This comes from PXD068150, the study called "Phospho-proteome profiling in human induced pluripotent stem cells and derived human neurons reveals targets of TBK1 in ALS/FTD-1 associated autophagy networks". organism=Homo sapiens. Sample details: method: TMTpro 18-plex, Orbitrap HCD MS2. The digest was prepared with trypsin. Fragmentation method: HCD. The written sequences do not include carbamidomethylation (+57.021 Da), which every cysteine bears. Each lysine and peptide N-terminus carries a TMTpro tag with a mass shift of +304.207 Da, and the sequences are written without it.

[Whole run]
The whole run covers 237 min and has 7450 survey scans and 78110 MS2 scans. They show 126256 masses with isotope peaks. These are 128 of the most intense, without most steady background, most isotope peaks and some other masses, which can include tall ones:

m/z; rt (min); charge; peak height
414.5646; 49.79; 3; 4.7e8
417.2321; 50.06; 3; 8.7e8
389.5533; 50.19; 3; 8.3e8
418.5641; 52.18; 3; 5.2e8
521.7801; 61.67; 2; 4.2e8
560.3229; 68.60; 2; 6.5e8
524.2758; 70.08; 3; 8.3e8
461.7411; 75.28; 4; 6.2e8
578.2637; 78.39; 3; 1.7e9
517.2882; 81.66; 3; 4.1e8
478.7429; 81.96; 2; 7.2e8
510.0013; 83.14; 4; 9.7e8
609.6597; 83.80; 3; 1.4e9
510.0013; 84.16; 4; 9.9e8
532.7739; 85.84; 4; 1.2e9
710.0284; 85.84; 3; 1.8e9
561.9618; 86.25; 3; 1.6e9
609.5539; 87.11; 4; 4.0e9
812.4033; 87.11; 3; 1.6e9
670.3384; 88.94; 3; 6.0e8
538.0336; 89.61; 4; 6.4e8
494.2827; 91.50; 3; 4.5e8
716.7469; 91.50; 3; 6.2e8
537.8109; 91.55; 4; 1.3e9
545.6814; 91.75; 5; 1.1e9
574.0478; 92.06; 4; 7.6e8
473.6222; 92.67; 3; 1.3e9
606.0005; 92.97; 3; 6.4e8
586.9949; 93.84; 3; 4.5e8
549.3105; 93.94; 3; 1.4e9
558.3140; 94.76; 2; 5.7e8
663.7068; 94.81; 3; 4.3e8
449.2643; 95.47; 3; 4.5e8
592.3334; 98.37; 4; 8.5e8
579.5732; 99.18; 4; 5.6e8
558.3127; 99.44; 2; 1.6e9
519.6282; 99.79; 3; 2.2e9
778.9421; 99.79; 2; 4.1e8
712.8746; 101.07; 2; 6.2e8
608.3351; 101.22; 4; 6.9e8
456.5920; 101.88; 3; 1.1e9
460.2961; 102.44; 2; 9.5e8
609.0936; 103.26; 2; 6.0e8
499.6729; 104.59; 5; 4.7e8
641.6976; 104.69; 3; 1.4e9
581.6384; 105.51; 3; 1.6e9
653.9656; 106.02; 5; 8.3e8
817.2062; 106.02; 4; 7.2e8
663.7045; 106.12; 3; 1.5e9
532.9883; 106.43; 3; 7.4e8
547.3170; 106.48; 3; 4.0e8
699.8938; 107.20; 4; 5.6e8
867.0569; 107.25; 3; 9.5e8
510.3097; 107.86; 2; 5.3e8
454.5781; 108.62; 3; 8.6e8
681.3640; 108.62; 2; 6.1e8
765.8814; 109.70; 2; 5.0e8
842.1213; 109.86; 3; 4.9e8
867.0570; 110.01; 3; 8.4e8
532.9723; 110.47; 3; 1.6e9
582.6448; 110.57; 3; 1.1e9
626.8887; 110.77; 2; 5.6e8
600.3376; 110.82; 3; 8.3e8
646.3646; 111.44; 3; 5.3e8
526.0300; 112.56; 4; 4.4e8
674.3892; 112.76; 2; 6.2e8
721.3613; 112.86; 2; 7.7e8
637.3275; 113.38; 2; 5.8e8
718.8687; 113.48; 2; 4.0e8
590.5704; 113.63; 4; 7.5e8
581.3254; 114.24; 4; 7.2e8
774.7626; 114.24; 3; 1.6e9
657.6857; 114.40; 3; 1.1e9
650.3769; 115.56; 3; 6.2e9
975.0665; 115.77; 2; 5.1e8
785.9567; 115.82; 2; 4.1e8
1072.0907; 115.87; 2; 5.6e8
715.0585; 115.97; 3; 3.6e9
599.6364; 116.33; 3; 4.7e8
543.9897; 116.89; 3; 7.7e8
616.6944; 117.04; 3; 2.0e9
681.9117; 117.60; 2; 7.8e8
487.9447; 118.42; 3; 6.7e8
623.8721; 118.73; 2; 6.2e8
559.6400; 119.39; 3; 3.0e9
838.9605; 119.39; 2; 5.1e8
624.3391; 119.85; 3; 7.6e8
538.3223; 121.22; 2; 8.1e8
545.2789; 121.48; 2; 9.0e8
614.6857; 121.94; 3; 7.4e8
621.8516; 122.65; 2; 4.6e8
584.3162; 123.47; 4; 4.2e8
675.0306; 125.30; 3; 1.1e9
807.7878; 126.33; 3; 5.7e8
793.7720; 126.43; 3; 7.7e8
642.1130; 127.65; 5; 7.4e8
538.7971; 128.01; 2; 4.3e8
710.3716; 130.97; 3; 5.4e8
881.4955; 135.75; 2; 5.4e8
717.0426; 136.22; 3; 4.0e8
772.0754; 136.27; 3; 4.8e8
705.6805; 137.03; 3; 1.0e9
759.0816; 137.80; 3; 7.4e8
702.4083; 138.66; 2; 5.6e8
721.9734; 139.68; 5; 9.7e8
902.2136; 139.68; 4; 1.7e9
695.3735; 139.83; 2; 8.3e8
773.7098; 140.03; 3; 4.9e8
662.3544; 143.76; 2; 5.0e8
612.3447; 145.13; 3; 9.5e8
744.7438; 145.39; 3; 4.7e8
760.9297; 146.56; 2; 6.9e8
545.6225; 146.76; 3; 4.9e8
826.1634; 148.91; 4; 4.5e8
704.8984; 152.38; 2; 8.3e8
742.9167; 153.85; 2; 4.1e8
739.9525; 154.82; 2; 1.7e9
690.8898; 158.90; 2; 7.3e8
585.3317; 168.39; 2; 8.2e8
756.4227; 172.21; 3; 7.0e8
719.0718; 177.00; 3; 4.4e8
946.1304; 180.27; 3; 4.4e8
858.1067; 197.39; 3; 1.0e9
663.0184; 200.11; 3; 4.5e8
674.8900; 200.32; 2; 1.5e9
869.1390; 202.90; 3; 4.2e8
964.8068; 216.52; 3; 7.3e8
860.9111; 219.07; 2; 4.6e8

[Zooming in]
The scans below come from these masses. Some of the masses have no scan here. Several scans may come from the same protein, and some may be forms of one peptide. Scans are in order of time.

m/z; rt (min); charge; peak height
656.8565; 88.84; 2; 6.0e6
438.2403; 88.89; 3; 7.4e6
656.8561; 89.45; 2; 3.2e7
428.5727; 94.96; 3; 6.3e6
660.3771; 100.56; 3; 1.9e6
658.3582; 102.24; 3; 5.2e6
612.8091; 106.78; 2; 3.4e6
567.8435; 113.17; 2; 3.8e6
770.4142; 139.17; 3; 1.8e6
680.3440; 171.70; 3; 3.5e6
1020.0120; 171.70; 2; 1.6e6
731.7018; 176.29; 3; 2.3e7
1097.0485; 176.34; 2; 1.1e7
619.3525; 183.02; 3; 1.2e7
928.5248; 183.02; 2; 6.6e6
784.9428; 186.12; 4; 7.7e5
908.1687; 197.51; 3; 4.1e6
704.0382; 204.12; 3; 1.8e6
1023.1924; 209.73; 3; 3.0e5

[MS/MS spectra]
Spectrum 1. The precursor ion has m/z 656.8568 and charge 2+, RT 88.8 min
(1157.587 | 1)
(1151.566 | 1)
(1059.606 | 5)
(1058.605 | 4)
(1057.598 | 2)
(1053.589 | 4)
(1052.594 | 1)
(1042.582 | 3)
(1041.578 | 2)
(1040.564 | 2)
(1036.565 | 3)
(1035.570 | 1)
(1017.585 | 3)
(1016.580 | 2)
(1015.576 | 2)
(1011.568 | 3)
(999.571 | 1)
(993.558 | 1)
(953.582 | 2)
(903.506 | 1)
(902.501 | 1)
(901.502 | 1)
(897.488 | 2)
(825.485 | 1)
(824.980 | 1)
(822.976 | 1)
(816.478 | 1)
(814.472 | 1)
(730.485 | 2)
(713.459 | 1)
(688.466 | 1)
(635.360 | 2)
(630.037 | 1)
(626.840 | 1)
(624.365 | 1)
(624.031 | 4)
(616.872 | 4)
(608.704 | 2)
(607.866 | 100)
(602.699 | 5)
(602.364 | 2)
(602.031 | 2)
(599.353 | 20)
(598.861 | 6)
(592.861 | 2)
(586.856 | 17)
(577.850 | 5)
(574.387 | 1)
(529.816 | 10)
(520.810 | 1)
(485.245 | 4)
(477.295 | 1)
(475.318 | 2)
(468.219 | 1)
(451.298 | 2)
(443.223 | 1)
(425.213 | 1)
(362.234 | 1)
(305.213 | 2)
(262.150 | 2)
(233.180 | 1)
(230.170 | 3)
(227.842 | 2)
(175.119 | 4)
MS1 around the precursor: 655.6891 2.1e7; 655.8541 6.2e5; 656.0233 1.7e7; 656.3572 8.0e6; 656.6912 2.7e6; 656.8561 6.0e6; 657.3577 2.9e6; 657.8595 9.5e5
Peptide: GLVRPGS[+79.9663]SR
Probability: 0.99
Protein: YLP motif-containing protein 1 (YLPM1, P49750)
Peak annotations:
- 175.119: y1
- 262.150: y2
- 305.213: tag ion
- 362.234: b1
- 475.318: b2
- 477.295: b7-H3PO4(2+)
- 485.245: y5-H3PO4
- 520.810: b8-H3PO4(2+)
- 574.387: b3
- 607.866: p-H3PO4(2+)
- 713.459: b4-NH3
- 730.485: b4
- 953.582: b7-H3PO4

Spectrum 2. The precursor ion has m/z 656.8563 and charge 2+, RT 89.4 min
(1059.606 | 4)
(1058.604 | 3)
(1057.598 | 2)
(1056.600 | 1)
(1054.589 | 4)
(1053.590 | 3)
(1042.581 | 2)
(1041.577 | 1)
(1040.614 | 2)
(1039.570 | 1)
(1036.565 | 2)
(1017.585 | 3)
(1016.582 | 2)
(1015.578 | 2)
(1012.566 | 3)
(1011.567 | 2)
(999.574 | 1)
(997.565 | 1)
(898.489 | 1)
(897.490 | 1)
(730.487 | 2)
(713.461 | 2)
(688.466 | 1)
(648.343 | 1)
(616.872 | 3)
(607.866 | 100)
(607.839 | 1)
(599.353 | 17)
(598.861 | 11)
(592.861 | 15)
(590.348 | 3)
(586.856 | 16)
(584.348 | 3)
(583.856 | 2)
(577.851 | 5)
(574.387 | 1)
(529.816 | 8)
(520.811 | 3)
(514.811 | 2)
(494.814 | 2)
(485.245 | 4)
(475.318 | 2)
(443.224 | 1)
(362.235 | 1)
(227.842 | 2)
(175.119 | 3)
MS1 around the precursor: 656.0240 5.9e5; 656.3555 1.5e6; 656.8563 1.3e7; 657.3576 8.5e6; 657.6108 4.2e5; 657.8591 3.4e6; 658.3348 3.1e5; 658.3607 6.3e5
Same precursor as scan 1. A modification may sit on another residue here, which would move the fragments between the two sites. The peaks in common include scan 1's b1, b2, b3, b4 and y1.
Peptide: GLVRPGSS[+79.9663]R
Probability: 0.60
Close rivals: GLVRPGS[+79.9663]SR 0.40
Protein: YLP motif-containing protein 1 (YLPM1, P49750)
Peak annotations, assuming the first:
- 175.119: y1
- 362.235: b1
- 475.318: b2
- 485.245: y5-H3PO4
- 520.811: b8-H3PO4(2+)
- 574.387: b3
- 607.866: p-H3PO4(2+)
- 648.343: p-NH3(2+)
- 713.461: b4-NH3
- 730.487: b4
- 1040.614: b8-H3PO4

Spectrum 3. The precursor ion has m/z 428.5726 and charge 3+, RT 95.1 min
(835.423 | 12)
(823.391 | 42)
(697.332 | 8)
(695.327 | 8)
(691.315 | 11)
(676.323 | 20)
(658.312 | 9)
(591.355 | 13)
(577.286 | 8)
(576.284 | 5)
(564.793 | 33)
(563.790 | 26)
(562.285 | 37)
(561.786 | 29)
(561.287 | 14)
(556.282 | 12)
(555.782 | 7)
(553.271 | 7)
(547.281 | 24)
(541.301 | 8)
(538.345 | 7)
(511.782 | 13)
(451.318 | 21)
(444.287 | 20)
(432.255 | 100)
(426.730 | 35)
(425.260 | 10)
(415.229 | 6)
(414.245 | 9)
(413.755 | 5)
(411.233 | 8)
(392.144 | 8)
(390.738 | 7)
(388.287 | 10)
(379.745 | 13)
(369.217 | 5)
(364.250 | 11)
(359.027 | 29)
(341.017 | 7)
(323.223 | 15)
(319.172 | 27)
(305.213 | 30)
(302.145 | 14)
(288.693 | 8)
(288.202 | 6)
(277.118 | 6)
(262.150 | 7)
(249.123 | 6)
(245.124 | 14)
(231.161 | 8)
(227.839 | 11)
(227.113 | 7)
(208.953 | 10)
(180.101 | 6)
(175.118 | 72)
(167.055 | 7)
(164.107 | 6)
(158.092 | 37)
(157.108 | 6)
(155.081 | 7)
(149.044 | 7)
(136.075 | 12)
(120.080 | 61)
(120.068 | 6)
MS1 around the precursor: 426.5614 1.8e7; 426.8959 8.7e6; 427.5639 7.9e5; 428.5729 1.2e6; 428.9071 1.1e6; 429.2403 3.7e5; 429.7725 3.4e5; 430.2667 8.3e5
Peptide: RFEDLGSR
Probability: 0.99
Protein: YLP motif-containing protein 1 (YLPM1, P49750)
Peak annotations:
- 120.080: immonium F
- 157.108: y1-H2O
- 158.092: y1-NH3
- 175.118: y1
- 231.161: b1(2+)
- 245.124: y2-NH3
- 249.123: int. FE-CO
- 262.150: y2
- 277.118: int. FE
- 302.145: y3-NH3
- 305.213: tag ion
- 319.172: y3
- 369.217: b3(2+)
- 392.144: int. FED
- 414.245: y4-H2O
- 415.229: y4-NH3
- 426.730: b4(2+)
- 432.255: y4
- 511.782: b6(2+)
- 547.281: y5
- 591.355: b2-NH3
- 658.312: y6-H2O
- 676.323: y6
- 823.391: y7
- 835.423: b4-NH3

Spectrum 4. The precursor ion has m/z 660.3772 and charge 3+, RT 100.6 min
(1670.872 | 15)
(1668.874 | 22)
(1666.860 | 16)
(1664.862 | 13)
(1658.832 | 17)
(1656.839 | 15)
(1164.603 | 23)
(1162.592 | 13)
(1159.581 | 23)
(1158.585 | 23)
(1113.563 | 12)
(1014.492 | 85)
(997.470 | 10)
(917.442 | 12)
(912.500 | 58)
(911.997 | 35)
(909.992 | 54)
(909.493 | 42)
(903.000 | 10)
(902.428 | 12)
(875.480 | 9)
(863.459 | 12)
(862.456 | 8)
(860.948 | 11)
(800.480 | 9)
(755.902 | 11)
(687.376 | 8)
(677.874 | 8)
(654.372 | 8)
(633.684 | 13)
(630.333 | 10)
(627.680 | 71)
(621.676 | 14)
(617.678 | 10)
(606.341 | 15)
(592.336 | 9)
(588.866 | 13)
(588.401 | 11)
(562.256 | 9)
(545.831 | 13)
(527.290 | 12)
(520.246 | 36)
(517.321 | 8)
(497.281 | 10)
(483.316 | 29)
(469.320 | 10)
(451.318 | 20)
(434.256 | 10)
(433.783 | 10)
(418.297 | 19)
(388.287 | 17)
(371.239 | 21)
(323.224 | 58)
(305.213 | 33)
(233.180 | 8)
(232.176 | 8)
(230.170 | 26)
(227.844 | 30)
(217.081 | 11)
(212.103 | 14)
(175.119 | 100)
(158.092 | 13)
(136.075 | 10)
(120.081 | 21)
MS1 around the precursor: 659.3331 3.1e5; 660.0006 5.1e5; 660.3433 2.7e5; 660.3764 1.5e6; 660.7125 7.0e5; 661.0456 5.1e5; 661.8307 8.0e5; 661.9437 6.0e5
Peptide: EKVPGGLQGSQDR
Probability: 0.99
Protein: YLP motif-containing protein 1 (YLPM1, P49750)
Peak annotations:
- 158.092: y1-NH3
- 175.119: y1
- 212.103: int. PGG
- 305.213: tag ion
- 433.783: b2(2+)
- 434.256: b1
- 483.316: b3(2+)
- 562.256: y5
- 588.866: b6(2+)
- 654.372: p-H2O(3+)
- 903.000: b12(2+)
- 917.442: y9
- 997.470: y10-NH3
- 1014.492: y10
- 1113.563: y11

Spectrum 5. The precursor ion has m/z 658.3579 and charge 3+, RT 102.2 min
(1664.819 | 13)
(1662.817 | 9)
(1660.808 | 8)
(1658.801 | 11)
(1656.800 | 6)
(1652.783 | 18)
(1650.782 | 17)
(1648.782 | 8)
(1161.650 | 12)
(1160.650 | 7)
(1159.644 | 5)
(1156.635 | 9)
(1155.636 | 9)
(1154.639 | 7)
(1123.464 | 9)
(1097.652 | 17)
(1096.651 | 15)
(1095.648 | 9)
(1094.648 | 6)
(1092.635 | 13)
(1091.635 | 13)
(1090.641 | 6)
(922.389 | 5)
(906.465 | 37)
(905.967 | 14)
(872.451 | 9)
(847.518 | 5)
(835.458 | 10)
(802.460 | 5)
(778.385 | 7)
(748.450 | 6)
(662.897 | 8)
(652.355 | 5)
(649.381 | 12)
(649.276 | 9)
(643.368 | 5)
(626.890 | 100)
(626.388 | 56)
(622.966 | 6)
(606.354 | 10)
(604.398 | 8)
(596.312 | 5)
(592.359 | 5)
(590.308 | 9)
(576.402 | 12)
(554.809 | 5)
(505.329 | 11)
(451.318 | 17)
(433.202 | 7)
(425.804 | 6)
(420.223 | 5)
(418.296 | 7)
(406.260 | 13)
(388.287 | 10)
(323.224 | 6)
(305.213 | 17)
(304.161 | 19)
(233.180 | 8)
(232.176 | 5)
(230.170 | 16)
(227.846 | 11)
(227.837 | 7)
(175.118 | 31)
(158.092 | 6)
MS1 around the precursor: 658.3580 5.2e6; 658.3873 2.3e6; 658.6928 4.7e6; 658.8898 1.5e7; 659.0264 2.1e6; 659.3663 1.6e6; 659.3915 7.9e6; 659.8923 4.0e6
Peptide: LKNSCISEEER
Probability: 0.99
Protein: Ras GTPase-activating-like protein IQGAP2 (IQGAP2, Q13576)
Peak annotations:
- 158.092: y1-NH3
- 175.118: y1
- 304.161: y2
- 305.213: tag ion
- 418.296: b1
- 425.804: b2(2+)
- 433.202: y3
- 606.354: b5(2+)
- 649.276: y5
- 652.355: p-H2O(3+)
- 662.897: b6(2+)
- 778.385: y10(2+)
- 835.458: b9(2+)
- 922.389: y7
- 1123.464: y9

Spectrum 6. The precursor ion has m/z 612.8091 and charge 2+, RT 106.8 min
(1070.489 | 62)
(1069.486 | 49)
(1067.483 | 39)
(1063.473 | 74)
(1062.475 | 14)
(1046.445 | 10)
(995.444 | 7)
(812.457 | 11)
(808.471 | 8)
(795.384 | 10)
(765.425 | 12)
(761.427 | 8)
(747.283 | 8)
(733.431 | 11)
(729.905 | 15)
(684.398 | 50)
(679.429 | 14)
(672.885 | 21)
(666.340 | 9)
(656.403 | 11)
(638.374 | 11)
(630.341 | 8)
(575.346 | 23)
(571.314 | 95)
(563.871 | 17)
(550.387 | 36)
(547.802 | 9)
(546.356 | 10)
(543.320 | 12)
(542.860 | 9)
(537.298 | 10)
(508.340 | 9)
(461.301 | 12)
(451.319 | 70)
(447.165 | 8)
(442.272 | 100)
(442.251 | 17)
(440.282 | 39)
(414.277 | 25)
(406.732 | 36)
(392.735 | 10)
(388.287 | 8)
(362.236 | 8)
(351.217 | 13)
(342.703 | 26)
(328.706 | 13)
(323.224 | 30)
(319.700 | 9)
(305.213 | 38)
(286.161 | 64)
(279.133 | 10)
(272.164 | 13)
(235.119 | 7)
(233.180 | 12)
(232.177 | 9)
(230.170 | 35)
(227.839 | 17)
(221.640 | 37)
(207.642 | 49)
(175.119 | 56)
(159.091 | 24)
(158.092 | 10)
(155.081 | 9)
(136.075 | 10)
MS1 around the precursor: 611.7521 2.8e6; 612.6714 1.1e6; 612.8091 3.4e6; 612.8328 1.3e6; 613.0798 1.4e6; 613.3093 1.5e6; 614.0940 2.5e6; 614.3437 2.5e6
Peptide: GVNWCER
Probability: 0.90
Protein: Low-density lipoprotein receptor (LDLR, P01130)
Peak annotations:
- 158.092: y1-NH3
- 159.091: immonium W
- 175.119: y1
- 305.213: tag ion
- 362.236: b1
- 447.165: y3-NH3
- 461.301: b2
- 575.346: b3
- 733.431: a4
- 747.283: y5-NH3
- 761.427: b4

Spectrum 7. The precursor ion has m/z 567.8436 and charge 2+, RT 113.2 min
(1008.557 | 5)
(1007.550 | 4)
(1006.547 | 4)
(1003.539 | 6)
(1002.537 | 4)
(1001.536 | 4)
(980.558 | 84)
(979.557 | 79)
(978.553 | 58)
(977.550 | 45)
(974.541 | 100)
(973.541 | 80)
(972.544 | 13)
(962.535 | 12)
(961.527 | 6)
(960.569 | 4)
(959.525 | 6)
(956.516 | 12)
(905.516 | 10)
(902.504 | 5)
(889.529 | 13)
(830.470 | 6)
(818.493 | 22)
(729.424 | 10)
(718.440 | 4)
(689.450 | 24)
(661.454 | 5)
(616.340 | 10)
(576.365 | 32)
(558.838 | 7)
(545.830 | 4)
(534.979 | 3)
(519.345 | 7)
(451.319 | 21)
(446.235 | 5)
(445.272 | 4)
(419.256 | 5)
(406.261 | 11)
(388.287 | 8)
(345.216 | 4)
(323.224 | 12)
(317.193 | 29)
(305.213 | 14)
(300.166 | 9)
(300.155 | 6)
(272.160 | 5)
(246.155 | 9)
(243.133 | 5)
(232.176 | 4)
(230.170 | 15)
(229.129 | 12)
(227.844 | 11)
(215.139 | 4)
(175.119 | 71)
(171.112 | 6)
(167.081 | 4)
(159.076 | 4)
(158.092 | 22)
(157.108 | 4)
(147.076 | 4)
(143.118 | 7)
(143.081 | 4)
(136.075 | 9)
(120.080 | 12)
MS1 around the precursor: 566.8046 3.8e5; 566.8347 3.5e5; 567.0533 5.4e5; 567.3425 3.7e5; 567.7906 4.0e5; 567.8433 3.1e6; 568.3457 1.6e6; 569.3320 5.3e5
Peptide: TLGIEAAR
Probability: 0.99
Protein: DNA-directed RNA polymerase III subunit RPC1 (POLR3A, O14802)
Peak annotations:
- 157.108: y1-H2O
- 158.092: y1-NH3
- 175.119: y1
- 229.129: y2-NH3
- 246.155: y2
- 300.155: int. GIE
- 300.166: y3-NH3
- 305.213: tag ion
- 317.193: y3
- 406.261: b1
- 446.235: y4
- 519.345: b2
- 558.838: p-H2O(2+)
- 576.365: b3
- 616.340: y6
- 661.454: a4
- 689.450: b4
- 729.424: y7
- 818.493: b5
- 889.529: b6
- 960.569: b7

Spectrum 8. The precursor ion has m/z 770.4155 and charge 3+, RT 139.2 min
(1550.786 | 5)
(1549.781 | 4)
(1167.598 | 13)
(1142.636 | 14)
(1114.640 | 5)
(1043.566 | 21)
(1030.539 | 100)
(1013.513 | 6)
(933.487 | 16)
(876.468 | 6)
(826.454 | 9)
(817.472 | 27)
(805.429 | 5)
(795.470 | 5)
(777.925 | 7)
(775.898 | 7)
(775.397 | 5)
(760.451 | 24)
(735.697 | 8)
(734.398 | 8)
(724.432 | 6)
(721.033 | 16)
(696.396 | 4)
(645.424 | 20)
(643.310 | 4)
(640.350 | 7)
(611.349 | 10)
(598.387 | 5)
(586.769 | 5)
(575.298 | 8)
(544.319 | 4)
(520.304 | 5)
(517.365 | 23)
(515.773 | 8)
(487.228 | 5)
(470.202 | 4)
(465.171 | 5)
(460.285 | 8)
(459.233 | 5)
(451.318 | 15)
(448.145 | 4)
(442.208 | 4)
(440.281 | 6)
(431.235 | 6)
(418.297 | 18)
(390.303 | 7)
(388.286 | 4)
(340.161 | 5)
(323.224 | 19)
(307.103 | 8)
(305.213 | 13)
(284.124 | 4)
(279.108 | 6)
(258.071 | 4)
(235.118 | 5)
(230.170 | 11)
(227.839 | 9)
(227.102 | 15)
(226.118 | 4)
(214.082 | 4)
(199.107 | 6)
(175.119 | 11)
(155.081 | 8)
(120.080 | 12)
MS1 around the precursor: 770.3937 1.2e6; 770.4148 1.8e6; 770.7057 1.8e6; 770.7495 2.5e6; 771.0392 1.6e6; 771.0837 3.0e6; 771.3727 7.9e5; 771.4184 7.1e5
Peptide: LVQN[+0.9840]GPEVHPGANFIQQR
Probability: 0.99
Protein: DNA-directed RNA polymerase III subunit RPC1 (POLR3A, O14802)
Peak annotations:
- 120.080: immonium F
- 155.081: int. GP
- 175.119: y1
- 199.107: int. PE-CO
- 226.118: int. PGA
- 227.102: int. PE
- 235.118: int. HP
- 284.124: int. GPE
- 305.213: tag ion
- 340.161: int. PGAN
- 390.303: a1
- 418.297: b1
- 431.235: y3
- 487.228: int. PGANF
- 515.773: y9(2+)
- 517.365: b2
- 544.319: y4
- 640.350: b9(2+)
- 645.424: b3
- 760.451: b4
- 775.397: y14(2+)
- 775.898: y14(2+) iso1
- 805.429: y6
- 817.472: b5
- 876.468: y7
- 933.487: y8
- 1013.513: y9-NH3
- 1030.539: y9
- 1043.566: b7
- 1114.640: a8
- 1142.636: b8
- 1167.598: y10
- 1549.781: y14
- 1550.786: y14 iso1

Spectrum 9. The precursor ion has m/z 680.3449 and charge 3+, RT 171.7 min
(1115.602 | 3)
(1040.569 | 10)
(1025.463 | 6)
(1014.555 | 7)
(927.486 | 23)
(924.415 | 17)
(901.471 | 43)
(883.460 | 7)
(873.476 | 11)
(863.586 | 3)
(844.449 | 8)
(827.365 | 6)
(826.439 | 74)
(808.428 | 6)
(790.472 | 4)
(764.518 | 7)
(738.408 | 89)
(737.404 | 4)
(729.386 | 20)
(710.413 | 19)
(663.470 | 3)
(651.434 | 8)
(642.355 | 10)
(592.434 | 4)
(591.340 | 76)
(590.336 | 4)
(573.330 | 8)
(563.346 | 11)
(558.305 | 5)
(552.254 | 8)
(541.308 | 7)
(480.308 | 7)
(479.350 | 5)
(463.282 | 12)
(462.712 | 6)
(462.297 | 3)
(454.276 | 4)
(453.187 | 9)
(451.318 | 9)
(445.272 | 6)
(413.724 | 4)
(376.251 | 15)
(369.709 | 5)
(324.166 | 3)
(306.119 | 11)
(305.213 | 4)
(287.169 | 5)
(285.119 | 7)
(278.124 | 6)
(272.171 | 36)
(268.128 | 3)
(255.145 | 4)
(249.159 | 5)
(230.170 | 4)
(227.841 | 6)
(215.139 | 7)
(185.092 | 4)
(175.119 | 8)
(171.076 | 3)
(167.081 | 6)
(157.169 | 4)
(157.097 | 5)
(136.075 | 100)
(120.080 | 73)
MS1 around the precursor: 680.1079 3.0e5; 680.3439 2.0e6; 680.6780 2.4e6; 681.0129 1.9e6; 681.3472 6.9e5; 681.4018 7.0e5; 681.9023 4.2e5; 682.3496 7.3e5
Peptide: ASQFYITPSTSLS[+79.9663]PR
Probability: 0.98
Protein: YLP motif-containing protein 1 (YLPM1, P49750)
Peak annotations:
- 120.080: immonium F
- 136.075: immonium Y
- 157.097: int. PS-CO
- 167.081: int. PS-H2O
- 175.119: y1
- 185.092: int. PS
- 215.139: int. IT
- 255.145: y2-NH3
- 272.171: y2
- 305.213: tag ion
- 376.251: b1
- 413.724: y8-H3PO4(2+)
- 445.272: b2-H2O
- 454.276: y4-H3PO4
- 462.712: y8(2+)
- 463.282: b2
- 541.308: y5-H3PO4
- 552.254: y4
- 563.346: a3
- 573.330: b3-H2O
- 591.340: b3
- 642.355: y6-H3PO4
- 710.413: a4
- 729.386: y7-H3PO4
- 738.408: b4
- 826.439: y8-H3PO4
- 827.365: y7
- 873.476: a5
- 883.460: b5-H2O
- 901.471: b5
- 924.415: y8
- 927.486: y9-H3PO4
- 1014.555: b6
- 1025.463: y9
- 1040.569: y10-H3PO4
- 1115.602: b7

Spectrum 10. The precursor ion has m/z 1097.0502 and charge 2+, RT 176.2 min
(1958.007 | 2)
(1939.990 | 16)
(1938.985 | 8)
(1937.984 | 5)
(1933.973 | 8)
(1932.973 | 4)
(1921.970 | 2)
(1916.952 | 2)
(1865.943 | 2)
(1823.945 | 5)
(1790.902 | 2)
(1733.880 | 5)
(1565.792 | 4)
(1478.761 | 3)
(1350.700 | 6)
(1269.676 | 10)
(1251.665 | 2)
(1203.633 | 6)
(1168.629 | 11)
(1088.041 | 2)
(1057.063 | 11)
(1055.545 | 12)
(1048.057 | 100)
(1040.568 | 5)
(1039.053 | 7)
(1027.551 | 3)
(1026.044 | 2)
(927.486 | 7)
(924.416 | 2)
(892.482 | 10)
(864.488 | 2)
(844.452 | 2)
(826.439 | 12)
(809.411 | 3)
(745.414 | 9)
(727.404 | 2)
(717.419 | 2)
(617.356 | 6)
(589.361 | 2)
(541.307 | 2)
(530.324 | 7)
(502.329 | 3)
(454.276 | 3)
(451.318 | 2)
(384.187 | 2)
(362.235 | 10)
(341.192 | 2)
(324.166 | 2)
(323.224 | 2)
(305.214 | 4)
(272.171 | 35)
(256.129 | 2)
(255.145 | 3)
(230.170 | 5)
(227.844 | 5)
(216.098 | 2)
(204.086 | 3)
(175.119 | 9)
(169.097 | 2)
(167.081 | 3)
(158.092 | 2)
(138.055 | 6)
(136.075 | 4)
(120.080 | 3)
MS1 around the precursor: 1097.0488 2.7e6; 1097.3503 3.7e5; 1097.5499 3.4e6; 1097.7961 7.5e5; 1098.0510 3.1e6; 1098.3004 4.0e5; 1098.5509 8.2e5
Compared with scan 9, the neutral mass is about 154.07 Da heavier. The peaks in common include that scan's y1, y2 and y8. Moved by the same mass: that scan's b1 to 530.324 (b3 here), b2 to 617.356 (b4 here), b3 to 745.414 (b5 here), b4 to 892.482 (b6 here), b5 to 1055.545 (b7 here).
Peptide: GPASQFYITPSTSLS[+79.9663]PR
Probability: 0.99
Protein: YLP motif-containing protein 1 (YLPM1, P49750)
Peak annotations:
- 120.080: immonium F
- 136.075: immonium Y
- 158.092: y1-NH3
- 169.097: int. PA
- 175.119: y1
- 216.098: int. SQ
- 255.145: y2-NH3
- 256.129: int. PAS
- 272.171: y2
- 305.214: tag ion
- 341.192: y3-H3PO4
- 362.235: b1
- 384.187: int. PASQ
- 454.276: y4-H3PO4
- 502.329: a3
- 530.324: b3
- 541.307: y5-H3PO4
- 589.361: a4
- 617.356: b4
- 717.419: a5
- 727.404: b5-H2O
- 745.414: b5
- 826.439: y8-H3PO4
- 864.488: a6
- 892.482: b6
- 924.416: y8
- 927.486: y9-H3PO4
- 1027.551: a7
- 1040.568: y10-H3PO4
- 1048.057: p-H3PO4(2+)
- 1055.545: b7
- 1088.041: p-H2O(2+)
- 1168.629: b8
- 1203.633: y11-H3PO4
- 1251.665: b9-H2O
- 1269.676: b9
- 1350.700: y12-H3PO4
- 1478.761: y13-H3PO4
- 1565.792: y14-H3PO4
- 1733.880: y16-H3PO4
- 1823.945: b15-H3PO4

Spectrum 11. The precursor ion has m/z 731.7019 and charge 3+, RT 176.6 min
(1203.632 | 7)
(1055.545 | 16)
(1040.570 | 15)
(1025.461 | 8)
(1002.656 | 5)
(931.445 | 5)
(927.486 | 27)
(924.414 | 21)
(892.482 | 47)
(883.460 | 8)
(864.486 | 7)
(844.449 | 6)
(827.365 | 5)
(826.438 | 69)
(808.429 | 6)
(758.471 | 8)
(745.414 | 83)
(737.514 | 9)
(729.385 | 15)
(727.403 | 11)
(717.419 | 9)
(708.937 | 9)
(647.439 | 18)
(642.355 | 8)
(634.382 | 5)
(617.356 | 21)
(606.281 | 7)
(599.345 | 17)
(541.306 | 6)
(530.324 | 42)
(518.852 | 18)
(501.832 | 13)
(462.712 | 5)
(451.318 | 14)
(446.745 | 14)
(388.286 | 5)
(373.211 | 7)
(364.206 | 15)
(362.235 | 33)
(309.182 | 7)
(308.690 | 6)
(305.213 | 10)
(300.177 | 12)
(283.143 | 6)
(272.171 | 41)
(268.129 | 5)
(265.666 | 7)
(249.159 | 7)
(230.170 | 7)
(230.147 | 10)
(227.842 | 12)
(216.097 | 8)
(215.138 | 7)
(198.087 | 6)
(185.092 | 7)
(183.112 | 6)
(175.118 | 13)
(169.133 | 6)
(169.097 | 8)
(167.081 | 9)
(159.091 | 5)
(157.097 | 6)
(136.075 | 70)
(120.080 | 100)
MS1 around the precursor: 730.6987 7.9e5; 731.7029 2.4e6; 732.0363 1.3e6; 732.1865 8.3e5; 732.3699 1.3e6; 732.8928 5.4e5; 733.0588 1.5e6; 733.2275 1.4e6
The same neutral mass as scan 10, at another charge and at about the same time. The peaks in common include that scan's b3, b4, b5, b6, b7, y1, y2 and y8.
Peptide: GPASQFYITPSTSLS[+79.9663]PR
Probability: 0.90
Close rivals: GPASQFYITPSTS[+79.9663]LSPR 0.10
Protein: YLP motif-containing protein 1 (YLPM1, P49750)
Peak annotations, assuming the first:
- 120.080: immonium F
- 136.075: immonium Y
- 157.097: int. PS-CO
- 167.081: int. PS-H2O
- 169.097: int. PA
- 175.118: y1
- 185.092: int. PS
- 198.087: int. SQ-H2O
- 215.138: int. IT
- 216.097: int. SQ
- 272.171: y2
- 305.213: tag ion
- 362.235: b1
- 462.712: y8(2+)
- 530.324: b3
- 541.306: y5-H3PO4
- 599.345: b4-H2O
- 617.356: b4
- 642.355: y6-H3PO4
- 717.419: a5
- 727.403: b5-H2O
- 729.385: y7-H3PO4
- 745.414: b5
- 826.438: y8-H3PO4
- 827.365: y7
- 864.486: a6
- 892.482: b6
- 924.414: y8
- 927.486: y9-H3PO4
- 1025.461: y9
- 1040.570: y10-H3PO4
- 1055.545: b7
- 1203.632: y11-H3PO4

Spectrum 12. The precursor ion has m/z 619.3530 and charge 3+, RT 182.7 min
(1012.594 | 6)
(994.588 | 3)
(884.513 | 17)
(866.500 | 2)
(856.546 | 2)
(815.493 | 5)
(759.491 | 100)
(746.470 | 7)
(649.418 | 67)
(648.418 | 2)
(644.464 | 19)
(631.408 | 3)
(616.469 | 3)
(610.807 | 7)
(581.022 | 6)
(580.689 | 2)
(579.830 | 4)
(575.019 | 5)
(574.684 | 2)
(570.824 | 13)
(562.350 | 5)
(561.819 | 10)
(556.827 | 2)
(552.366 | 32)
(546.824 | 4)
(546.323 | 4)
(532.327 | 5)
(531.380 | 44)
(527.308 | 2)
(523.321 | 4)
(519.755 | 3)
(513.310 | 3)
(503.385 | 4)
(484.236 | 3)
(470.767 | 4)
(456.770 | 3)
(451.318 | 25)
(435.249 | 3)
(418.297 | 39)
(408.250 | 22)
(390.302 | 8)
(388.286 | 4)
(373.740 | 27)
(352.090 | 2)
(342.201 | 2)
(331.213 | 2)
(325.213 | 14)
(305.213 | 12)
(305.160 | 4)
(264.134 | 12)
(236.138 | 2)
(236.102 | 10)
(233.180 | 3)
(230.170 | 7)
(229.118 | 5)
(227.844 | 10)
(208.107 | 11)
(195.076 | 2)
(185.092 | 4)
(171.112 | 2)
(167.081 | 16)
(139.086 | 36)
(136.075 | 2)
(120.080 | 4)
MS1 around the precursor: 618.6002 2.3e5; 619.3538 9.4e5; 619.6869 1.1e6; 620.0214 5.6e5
Peptide: LLLDPSS[+79.9663]PPTK
Probability: 0.98
Protein: Ragulator complex protein LAMTOR1 (LAMTOR1, Q6IAA8)
Peak annotations:
- 167.081: int. PS-H2O
- 185.092: int. PS
- 229.118: int. LD
- 305.213: tag ion
- 325.213: y3(2+)
- 342.201: int. LLD
- 352.090: int. PSS[+79.9663]
- 373.740: y4(2+)
- 390.302: a1
- 408.250: y5-H3PO4(2+)
- 418.297: b1
- 451.318: y1
- 503.385: a2
- 531.380: b2
- 552.366: y2
- 616.469: a3
- 631.408: y3-H2O
- 644.464: b3
- 649.418: y3
- 746.470: y4
- 759.491: b4
- 815.493: y5-H3PO4
- 856.546: b5
- 1012.594: b7-H3PO4

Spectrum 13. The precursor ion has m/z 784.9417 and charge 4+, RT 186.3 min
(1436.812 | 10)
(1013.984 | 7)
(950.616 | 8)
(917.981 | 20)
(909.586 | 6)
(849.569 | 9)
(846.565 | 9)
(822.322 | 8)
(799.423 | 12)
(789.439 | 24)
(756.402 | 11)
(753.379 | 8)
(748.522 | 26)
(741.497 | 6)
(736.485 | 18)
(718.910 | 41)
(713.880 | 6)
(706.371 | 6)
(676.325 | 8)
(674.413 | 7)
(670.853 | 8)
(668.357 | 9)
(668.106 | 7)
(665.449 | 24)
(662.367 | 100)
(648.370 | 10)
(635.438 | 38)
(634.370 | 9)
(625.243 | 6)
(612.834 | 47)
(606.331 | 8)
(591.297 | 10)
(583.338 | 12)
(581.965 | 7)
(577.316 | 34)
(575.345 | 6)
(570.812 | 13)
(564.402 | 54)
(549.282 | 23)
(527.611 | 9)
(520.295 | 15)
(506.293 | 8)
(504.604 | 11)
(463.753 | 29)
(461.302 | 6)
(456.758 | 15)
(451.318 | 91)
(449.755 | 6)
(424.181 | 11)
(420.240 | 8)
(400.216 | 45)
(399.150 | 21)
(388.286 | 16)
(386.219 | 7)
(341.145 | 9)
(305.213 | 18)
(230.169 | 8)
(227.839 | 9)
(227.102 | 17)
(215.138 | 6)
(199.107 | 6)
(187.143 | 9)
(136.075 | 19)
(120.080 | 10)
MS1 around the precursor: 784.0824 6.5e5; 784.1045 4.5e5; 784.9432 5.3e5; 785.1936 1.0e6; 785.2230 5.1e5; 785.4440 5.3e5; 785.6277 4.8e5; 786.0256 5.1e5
Peptide: QAAVDHINAVIPEGDPENTLLALK
Probability: 0.99
Protein: Ras GTPase-activating-like protein IQGAP2 (IQGAP2, Q13576)
Peak annotations:
- 187.143: int. TL-CO
- 199.107: int. PE-CO
- 215.138: int. TL
- 227.102: int. PE
- 305.213: tag ion
- 341.145: int. PEN
- 399.150: int. PEGD
- 451.318: y1
- 463.753: b6(2+)
- 520.295: b7(2+)
- 564.402: y2
- 575.345: b3
- 577.316: b8(2+)
- 612.834: b9(2+)
- 625.243: int. PEGDPE
- 635.438: y3
- 662.367: b10(2+)
- 668.357: int. PENTLL
- 674.413: b4
- 718.910: b11(2+)
- 748.522: y4
- 789.439: b5
- 917.981: b15(2+)
- 1436.812: b11

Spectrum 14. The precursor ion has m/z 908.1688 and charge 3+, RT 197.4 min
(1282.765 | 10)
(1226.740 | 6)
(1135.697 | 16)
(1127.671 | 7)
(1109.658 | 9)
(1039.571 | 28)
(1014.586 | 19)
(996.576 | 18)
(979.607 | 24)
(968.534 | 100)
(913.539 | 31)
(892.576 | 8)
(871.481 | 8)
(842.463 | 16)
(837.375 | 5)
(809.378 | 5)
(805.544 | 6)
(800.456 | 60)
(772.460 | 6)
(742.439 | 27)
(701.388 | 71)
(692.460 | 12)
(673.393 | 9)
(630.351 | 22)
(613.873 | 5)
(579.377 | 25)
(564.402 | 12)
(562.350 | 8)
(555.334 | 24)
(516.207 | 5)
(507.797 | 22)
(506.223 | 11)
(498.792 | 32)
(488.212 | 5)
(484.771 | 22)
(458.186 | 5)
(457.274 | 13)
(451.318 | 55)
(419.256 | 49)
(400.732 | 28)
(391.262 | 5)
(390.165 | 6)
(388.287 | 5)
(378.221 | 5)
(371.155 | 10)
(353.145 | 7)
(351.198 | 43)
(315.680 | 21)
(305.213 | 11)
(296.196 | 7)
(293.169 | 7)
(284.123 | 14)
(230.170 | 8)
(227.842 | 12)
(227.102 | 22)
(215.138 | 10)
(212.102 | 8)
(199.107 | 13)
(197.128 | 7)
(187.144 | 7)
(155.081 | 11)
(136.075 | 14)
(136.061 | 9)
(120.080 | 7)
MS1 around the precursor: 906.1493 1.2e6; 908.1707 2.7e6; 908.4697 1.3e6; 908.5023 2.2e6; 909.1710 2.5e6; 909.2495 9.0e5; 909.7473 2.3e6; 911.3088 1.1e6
Peptide: NPNAVLTLVDDNLAPEYQK
Probability: 0.99
Protein: Ras GTPase-activating-like protein IQGAP2 (IQGAP2, Q13576)
Peak annotations:
- 136.075: immonium Y
- 187.144: int. LT-CO
- 197.128: int. LT-H2O
- 199.107: int. PE-CO
- 212.102: int. PN
- 215.138: int. LT
- 227.102: int. PE
- 305.213: tag ion
- 390.165: int. PEY
- 391.262: a1
- 419.256: b1
- 451.318: y1
- 458.186: int. DDNL
- 484.771: y5(2+)
- 562.350: y2-NH3
- 579.377: y2
- 630.351: b3
- 673.393: a4
- 701.388: b4
- 742.439: y3
- 772.460: a5
- 800.456: b5
- 871.481: y4
- 913.539: b6
- 968.534: y5
- 996.576: b7-H2O
- 1014.586: b7
- 1039.571: y6
- 1109.658: b8-H2O
- 1127.671: b8
- 1226.740: b9

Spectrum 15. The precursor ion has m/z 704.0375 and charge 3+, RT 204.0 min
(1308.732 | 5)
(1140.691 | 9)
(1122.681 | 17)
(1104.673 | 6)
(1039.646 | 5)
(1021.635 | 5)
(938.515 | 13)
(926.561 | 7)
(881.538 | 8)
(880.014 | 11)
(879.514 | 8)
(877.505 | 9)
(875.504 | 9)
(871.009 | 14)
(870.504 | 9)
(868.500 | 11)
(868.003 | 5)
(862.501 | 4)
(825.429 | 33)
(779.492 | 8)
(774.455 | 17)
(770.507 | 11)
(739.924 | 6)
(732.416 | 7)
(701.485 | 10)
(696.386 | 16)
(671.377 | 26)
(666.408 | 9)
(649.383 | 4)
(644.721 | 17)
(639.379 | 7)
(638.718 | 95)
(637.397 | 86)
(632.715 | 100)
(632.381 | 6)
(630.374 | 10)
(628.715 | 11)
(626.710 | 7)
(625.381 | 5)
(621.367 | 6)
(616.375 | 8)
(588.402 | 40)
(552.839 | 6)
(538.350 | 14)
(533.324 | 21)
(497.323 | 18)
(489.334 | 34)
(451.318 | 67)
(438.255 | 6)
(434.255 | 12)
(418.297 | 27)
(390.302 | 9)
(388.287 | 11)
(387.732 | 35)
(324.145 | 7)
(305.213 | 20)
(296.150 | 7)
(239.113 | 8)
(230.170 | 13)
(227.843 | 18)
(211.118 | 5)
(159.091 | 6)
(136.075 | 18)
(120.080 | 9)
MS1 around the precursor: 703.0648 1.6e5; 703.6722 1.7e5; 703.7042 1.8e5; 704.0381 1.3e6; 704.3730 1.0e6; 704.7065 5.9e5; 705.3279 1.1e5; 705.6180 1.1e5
Peptide: LAVLS[+79.9663]S[+79.9663]SLTHWK
Probability: 0.45
Close rivals: LAVLS[+79.9663]SS[+79.9663]LTHWK 0.35; LAVLSS[+79.9663]S[+79.9663]LTHWK 0.15
Protein: Ragulator complex protein LAMTOR1 (LAMTOR1, Q6IAA8)
Peak annotations, assuming the first:
- 159.091: immonium W
- 305.213: tag ion
- 387.732: y3(2+)
- 390.302: a1
- 418.297: b1
- 438.255: y4(2+)
- 451.318: y1
- 489.334: b2
- 588.402: b3
- 637.397: y2
- 671.377: p-H3PO4(3+)
- 701.485: b4
- 770.507: b5-H3PO4
- 774.455: y3
- 875.504: y4

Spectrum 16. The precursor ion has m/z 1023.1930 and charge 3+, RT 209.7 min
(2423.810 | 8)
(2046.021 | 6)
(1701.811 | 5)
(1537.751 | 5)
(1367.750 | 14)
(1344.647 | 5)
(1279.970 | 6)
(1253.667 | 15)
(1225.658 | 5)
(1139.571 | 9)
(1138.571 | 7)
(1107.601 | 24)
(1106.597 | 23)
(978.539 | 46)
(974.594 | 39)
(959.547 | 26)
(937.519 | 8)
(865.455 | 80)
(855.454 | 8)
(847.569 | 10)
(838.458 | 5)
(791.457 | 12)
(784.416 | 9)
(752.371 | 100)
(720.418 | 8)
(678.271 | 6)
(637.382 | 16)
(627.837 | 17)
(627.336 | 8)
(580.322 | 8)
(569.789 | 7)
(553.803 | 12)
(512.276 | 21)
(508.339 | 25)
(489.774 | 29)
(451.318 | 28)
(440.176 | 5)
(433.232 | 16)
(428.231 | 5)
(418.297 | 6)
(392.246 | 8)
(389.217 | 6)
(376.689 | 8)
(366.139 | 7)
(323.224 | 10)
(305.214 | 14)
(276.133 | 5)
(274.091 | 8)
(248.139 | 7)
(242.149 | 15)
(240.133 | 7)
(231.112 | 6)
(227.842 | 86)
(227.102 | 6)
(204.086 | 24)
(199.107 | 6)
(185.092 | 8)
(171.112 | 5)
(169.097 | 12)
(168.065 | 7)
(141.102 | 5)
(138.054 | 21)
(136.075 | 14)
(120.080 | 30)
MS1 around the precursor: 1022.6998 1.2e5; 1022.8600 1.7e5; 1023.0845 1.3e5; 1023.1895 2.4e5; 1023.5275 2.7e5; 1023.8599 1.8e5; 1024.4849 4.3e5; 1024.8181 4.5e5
Peptide: SSTGDIIQFIYGGDGLDPAAM[+15.9949]EGK at M+1
Probability: 0.99
Protein: DNA-directed RNA polymerase III subunit RPC1 (POLR3A, O14802)
Peak annotations:
- 120.080: immonium F
- 136.075: immonium Y
- 141.102: int. PA-CO
- 169.097: int. PA
- 171.112: int. GL
- 240.133: int. PAA
- 242.149: int. IQ
- 248.139: int. QF-CO
- 276.133: int. QF
- 305.214: tag ion
- 389.217: int. IQF
- 392.246: b1
- 428.231: y5(2+)
- 451.318: y1
- 508.339: y2
- 512.276: y7(2+)
- 569.789: y8(2+)
- 580.322: b3
- 637.382: y3
- 720.418: y4-CH4SO
- 752.371: b5
- 784.416: y4
- 791.457: y5-CH4SO
- 855.454: y5
- 865.455: b6
- 959.547: y7-CH4SO
- 978.539: b7
- 1106.597: b8
- 1107.601: b8 iso1
- 1138.571: y8
- 1139.571: y8 iso1
- 1253.667: b9
- 1537.751: y13

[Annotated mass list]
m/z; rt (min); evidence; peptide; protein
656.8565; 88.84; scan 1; GLVRPGS[+79.9663]SR; YLPM1
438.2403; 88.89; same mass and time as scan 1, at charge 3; GLVRPGS[+79.9663]SR; YLPM1
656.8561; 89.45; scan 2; GLVRPGSS[+79.9663]R (site uncertain); YLPM1
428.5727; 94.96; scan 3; RFEDLGSR; YLPM1
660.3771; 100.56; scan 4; EKVPGGLQGSQDR; YLPM1
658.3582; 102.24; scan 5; LKNSCISEEER; IQGAP2
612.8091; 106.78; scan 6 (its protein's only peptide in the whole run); GVNWCER; LDLR (rests on one peptide)
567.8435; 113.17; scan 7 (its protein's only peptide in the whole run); TLGIEAAR; POLR3A (rests on one peptide)
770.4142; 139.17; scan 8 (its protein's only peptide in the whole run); LVQN[+0.9840]GPEVHPGANFIQQR; POLR3A (rests on one peptide)
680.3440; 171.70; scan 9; ASQFYITPSTSLS[+79.9663]PR; YLPM1
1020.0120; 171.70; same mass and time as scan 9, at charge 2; ASQFYITPSTSLS[+79.9663]PR; YLPM1
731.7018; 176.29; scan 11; GPASQFYITPSTSLS[+79.9663]PR (site uncertain); YLPM1
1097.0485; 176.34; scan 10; GPASQFYITPSTSLS[+79.9663]PR; YLPM1
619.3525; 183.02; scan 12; LLLDPSS[+79.9663]PPTK; LAMTOR1
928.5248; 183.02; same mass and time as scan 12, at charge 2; LLLDPSS[+79.9663]PPTK; LAMTOR1
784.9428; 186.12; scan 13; QAAVDHINAVIPEGDPENTLLALK; IQGAP2
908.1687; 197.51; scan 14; NPNAVLTLVDDNLAPEYQK; IQGAP2
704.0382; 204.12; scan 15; LAVLS[+79.9663]S[+79.9663]SLTHWK (site uncertain); LAMTOR1
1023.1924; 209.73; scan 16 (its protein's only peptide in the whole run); SSTGDIIQFIYGGDGLDPAAM[+15.9949]EGK at M+1; POLR3A (rests on one peptide)

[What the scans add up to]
- Scans 1, 2, 3, 4, 9, 10 and 11: 5 peptides of YLP motif-containing protein 1 (YLPM1, P49750). These scans cover residues 767-774, 815-831 and 1082-1103 of its 2146 residues.
- Scans 5, 13 and 14: 3 peptides of Ras GTPase-activating-like protein IQGAP2 (IQGAP2, Q13576). These scans cover residues 239-257, 272-282 and 304-327 of its 1575 residues.
- Scans 7, 8 and 16: 3 peptides of DNA-directed RNA polymerase III subunit RPC1 (POLR3A, O14802). These scans cover residues 407-424, 892-915 and 1257-1264 of its 1390 residues.
- Scans 12 and 15: 2 peptides of Ragulator complex protein LAMTOR1 (LAMTOR1, Q6IAA8). These scans cover residues 21-31 and 92-103 of its 161 residues.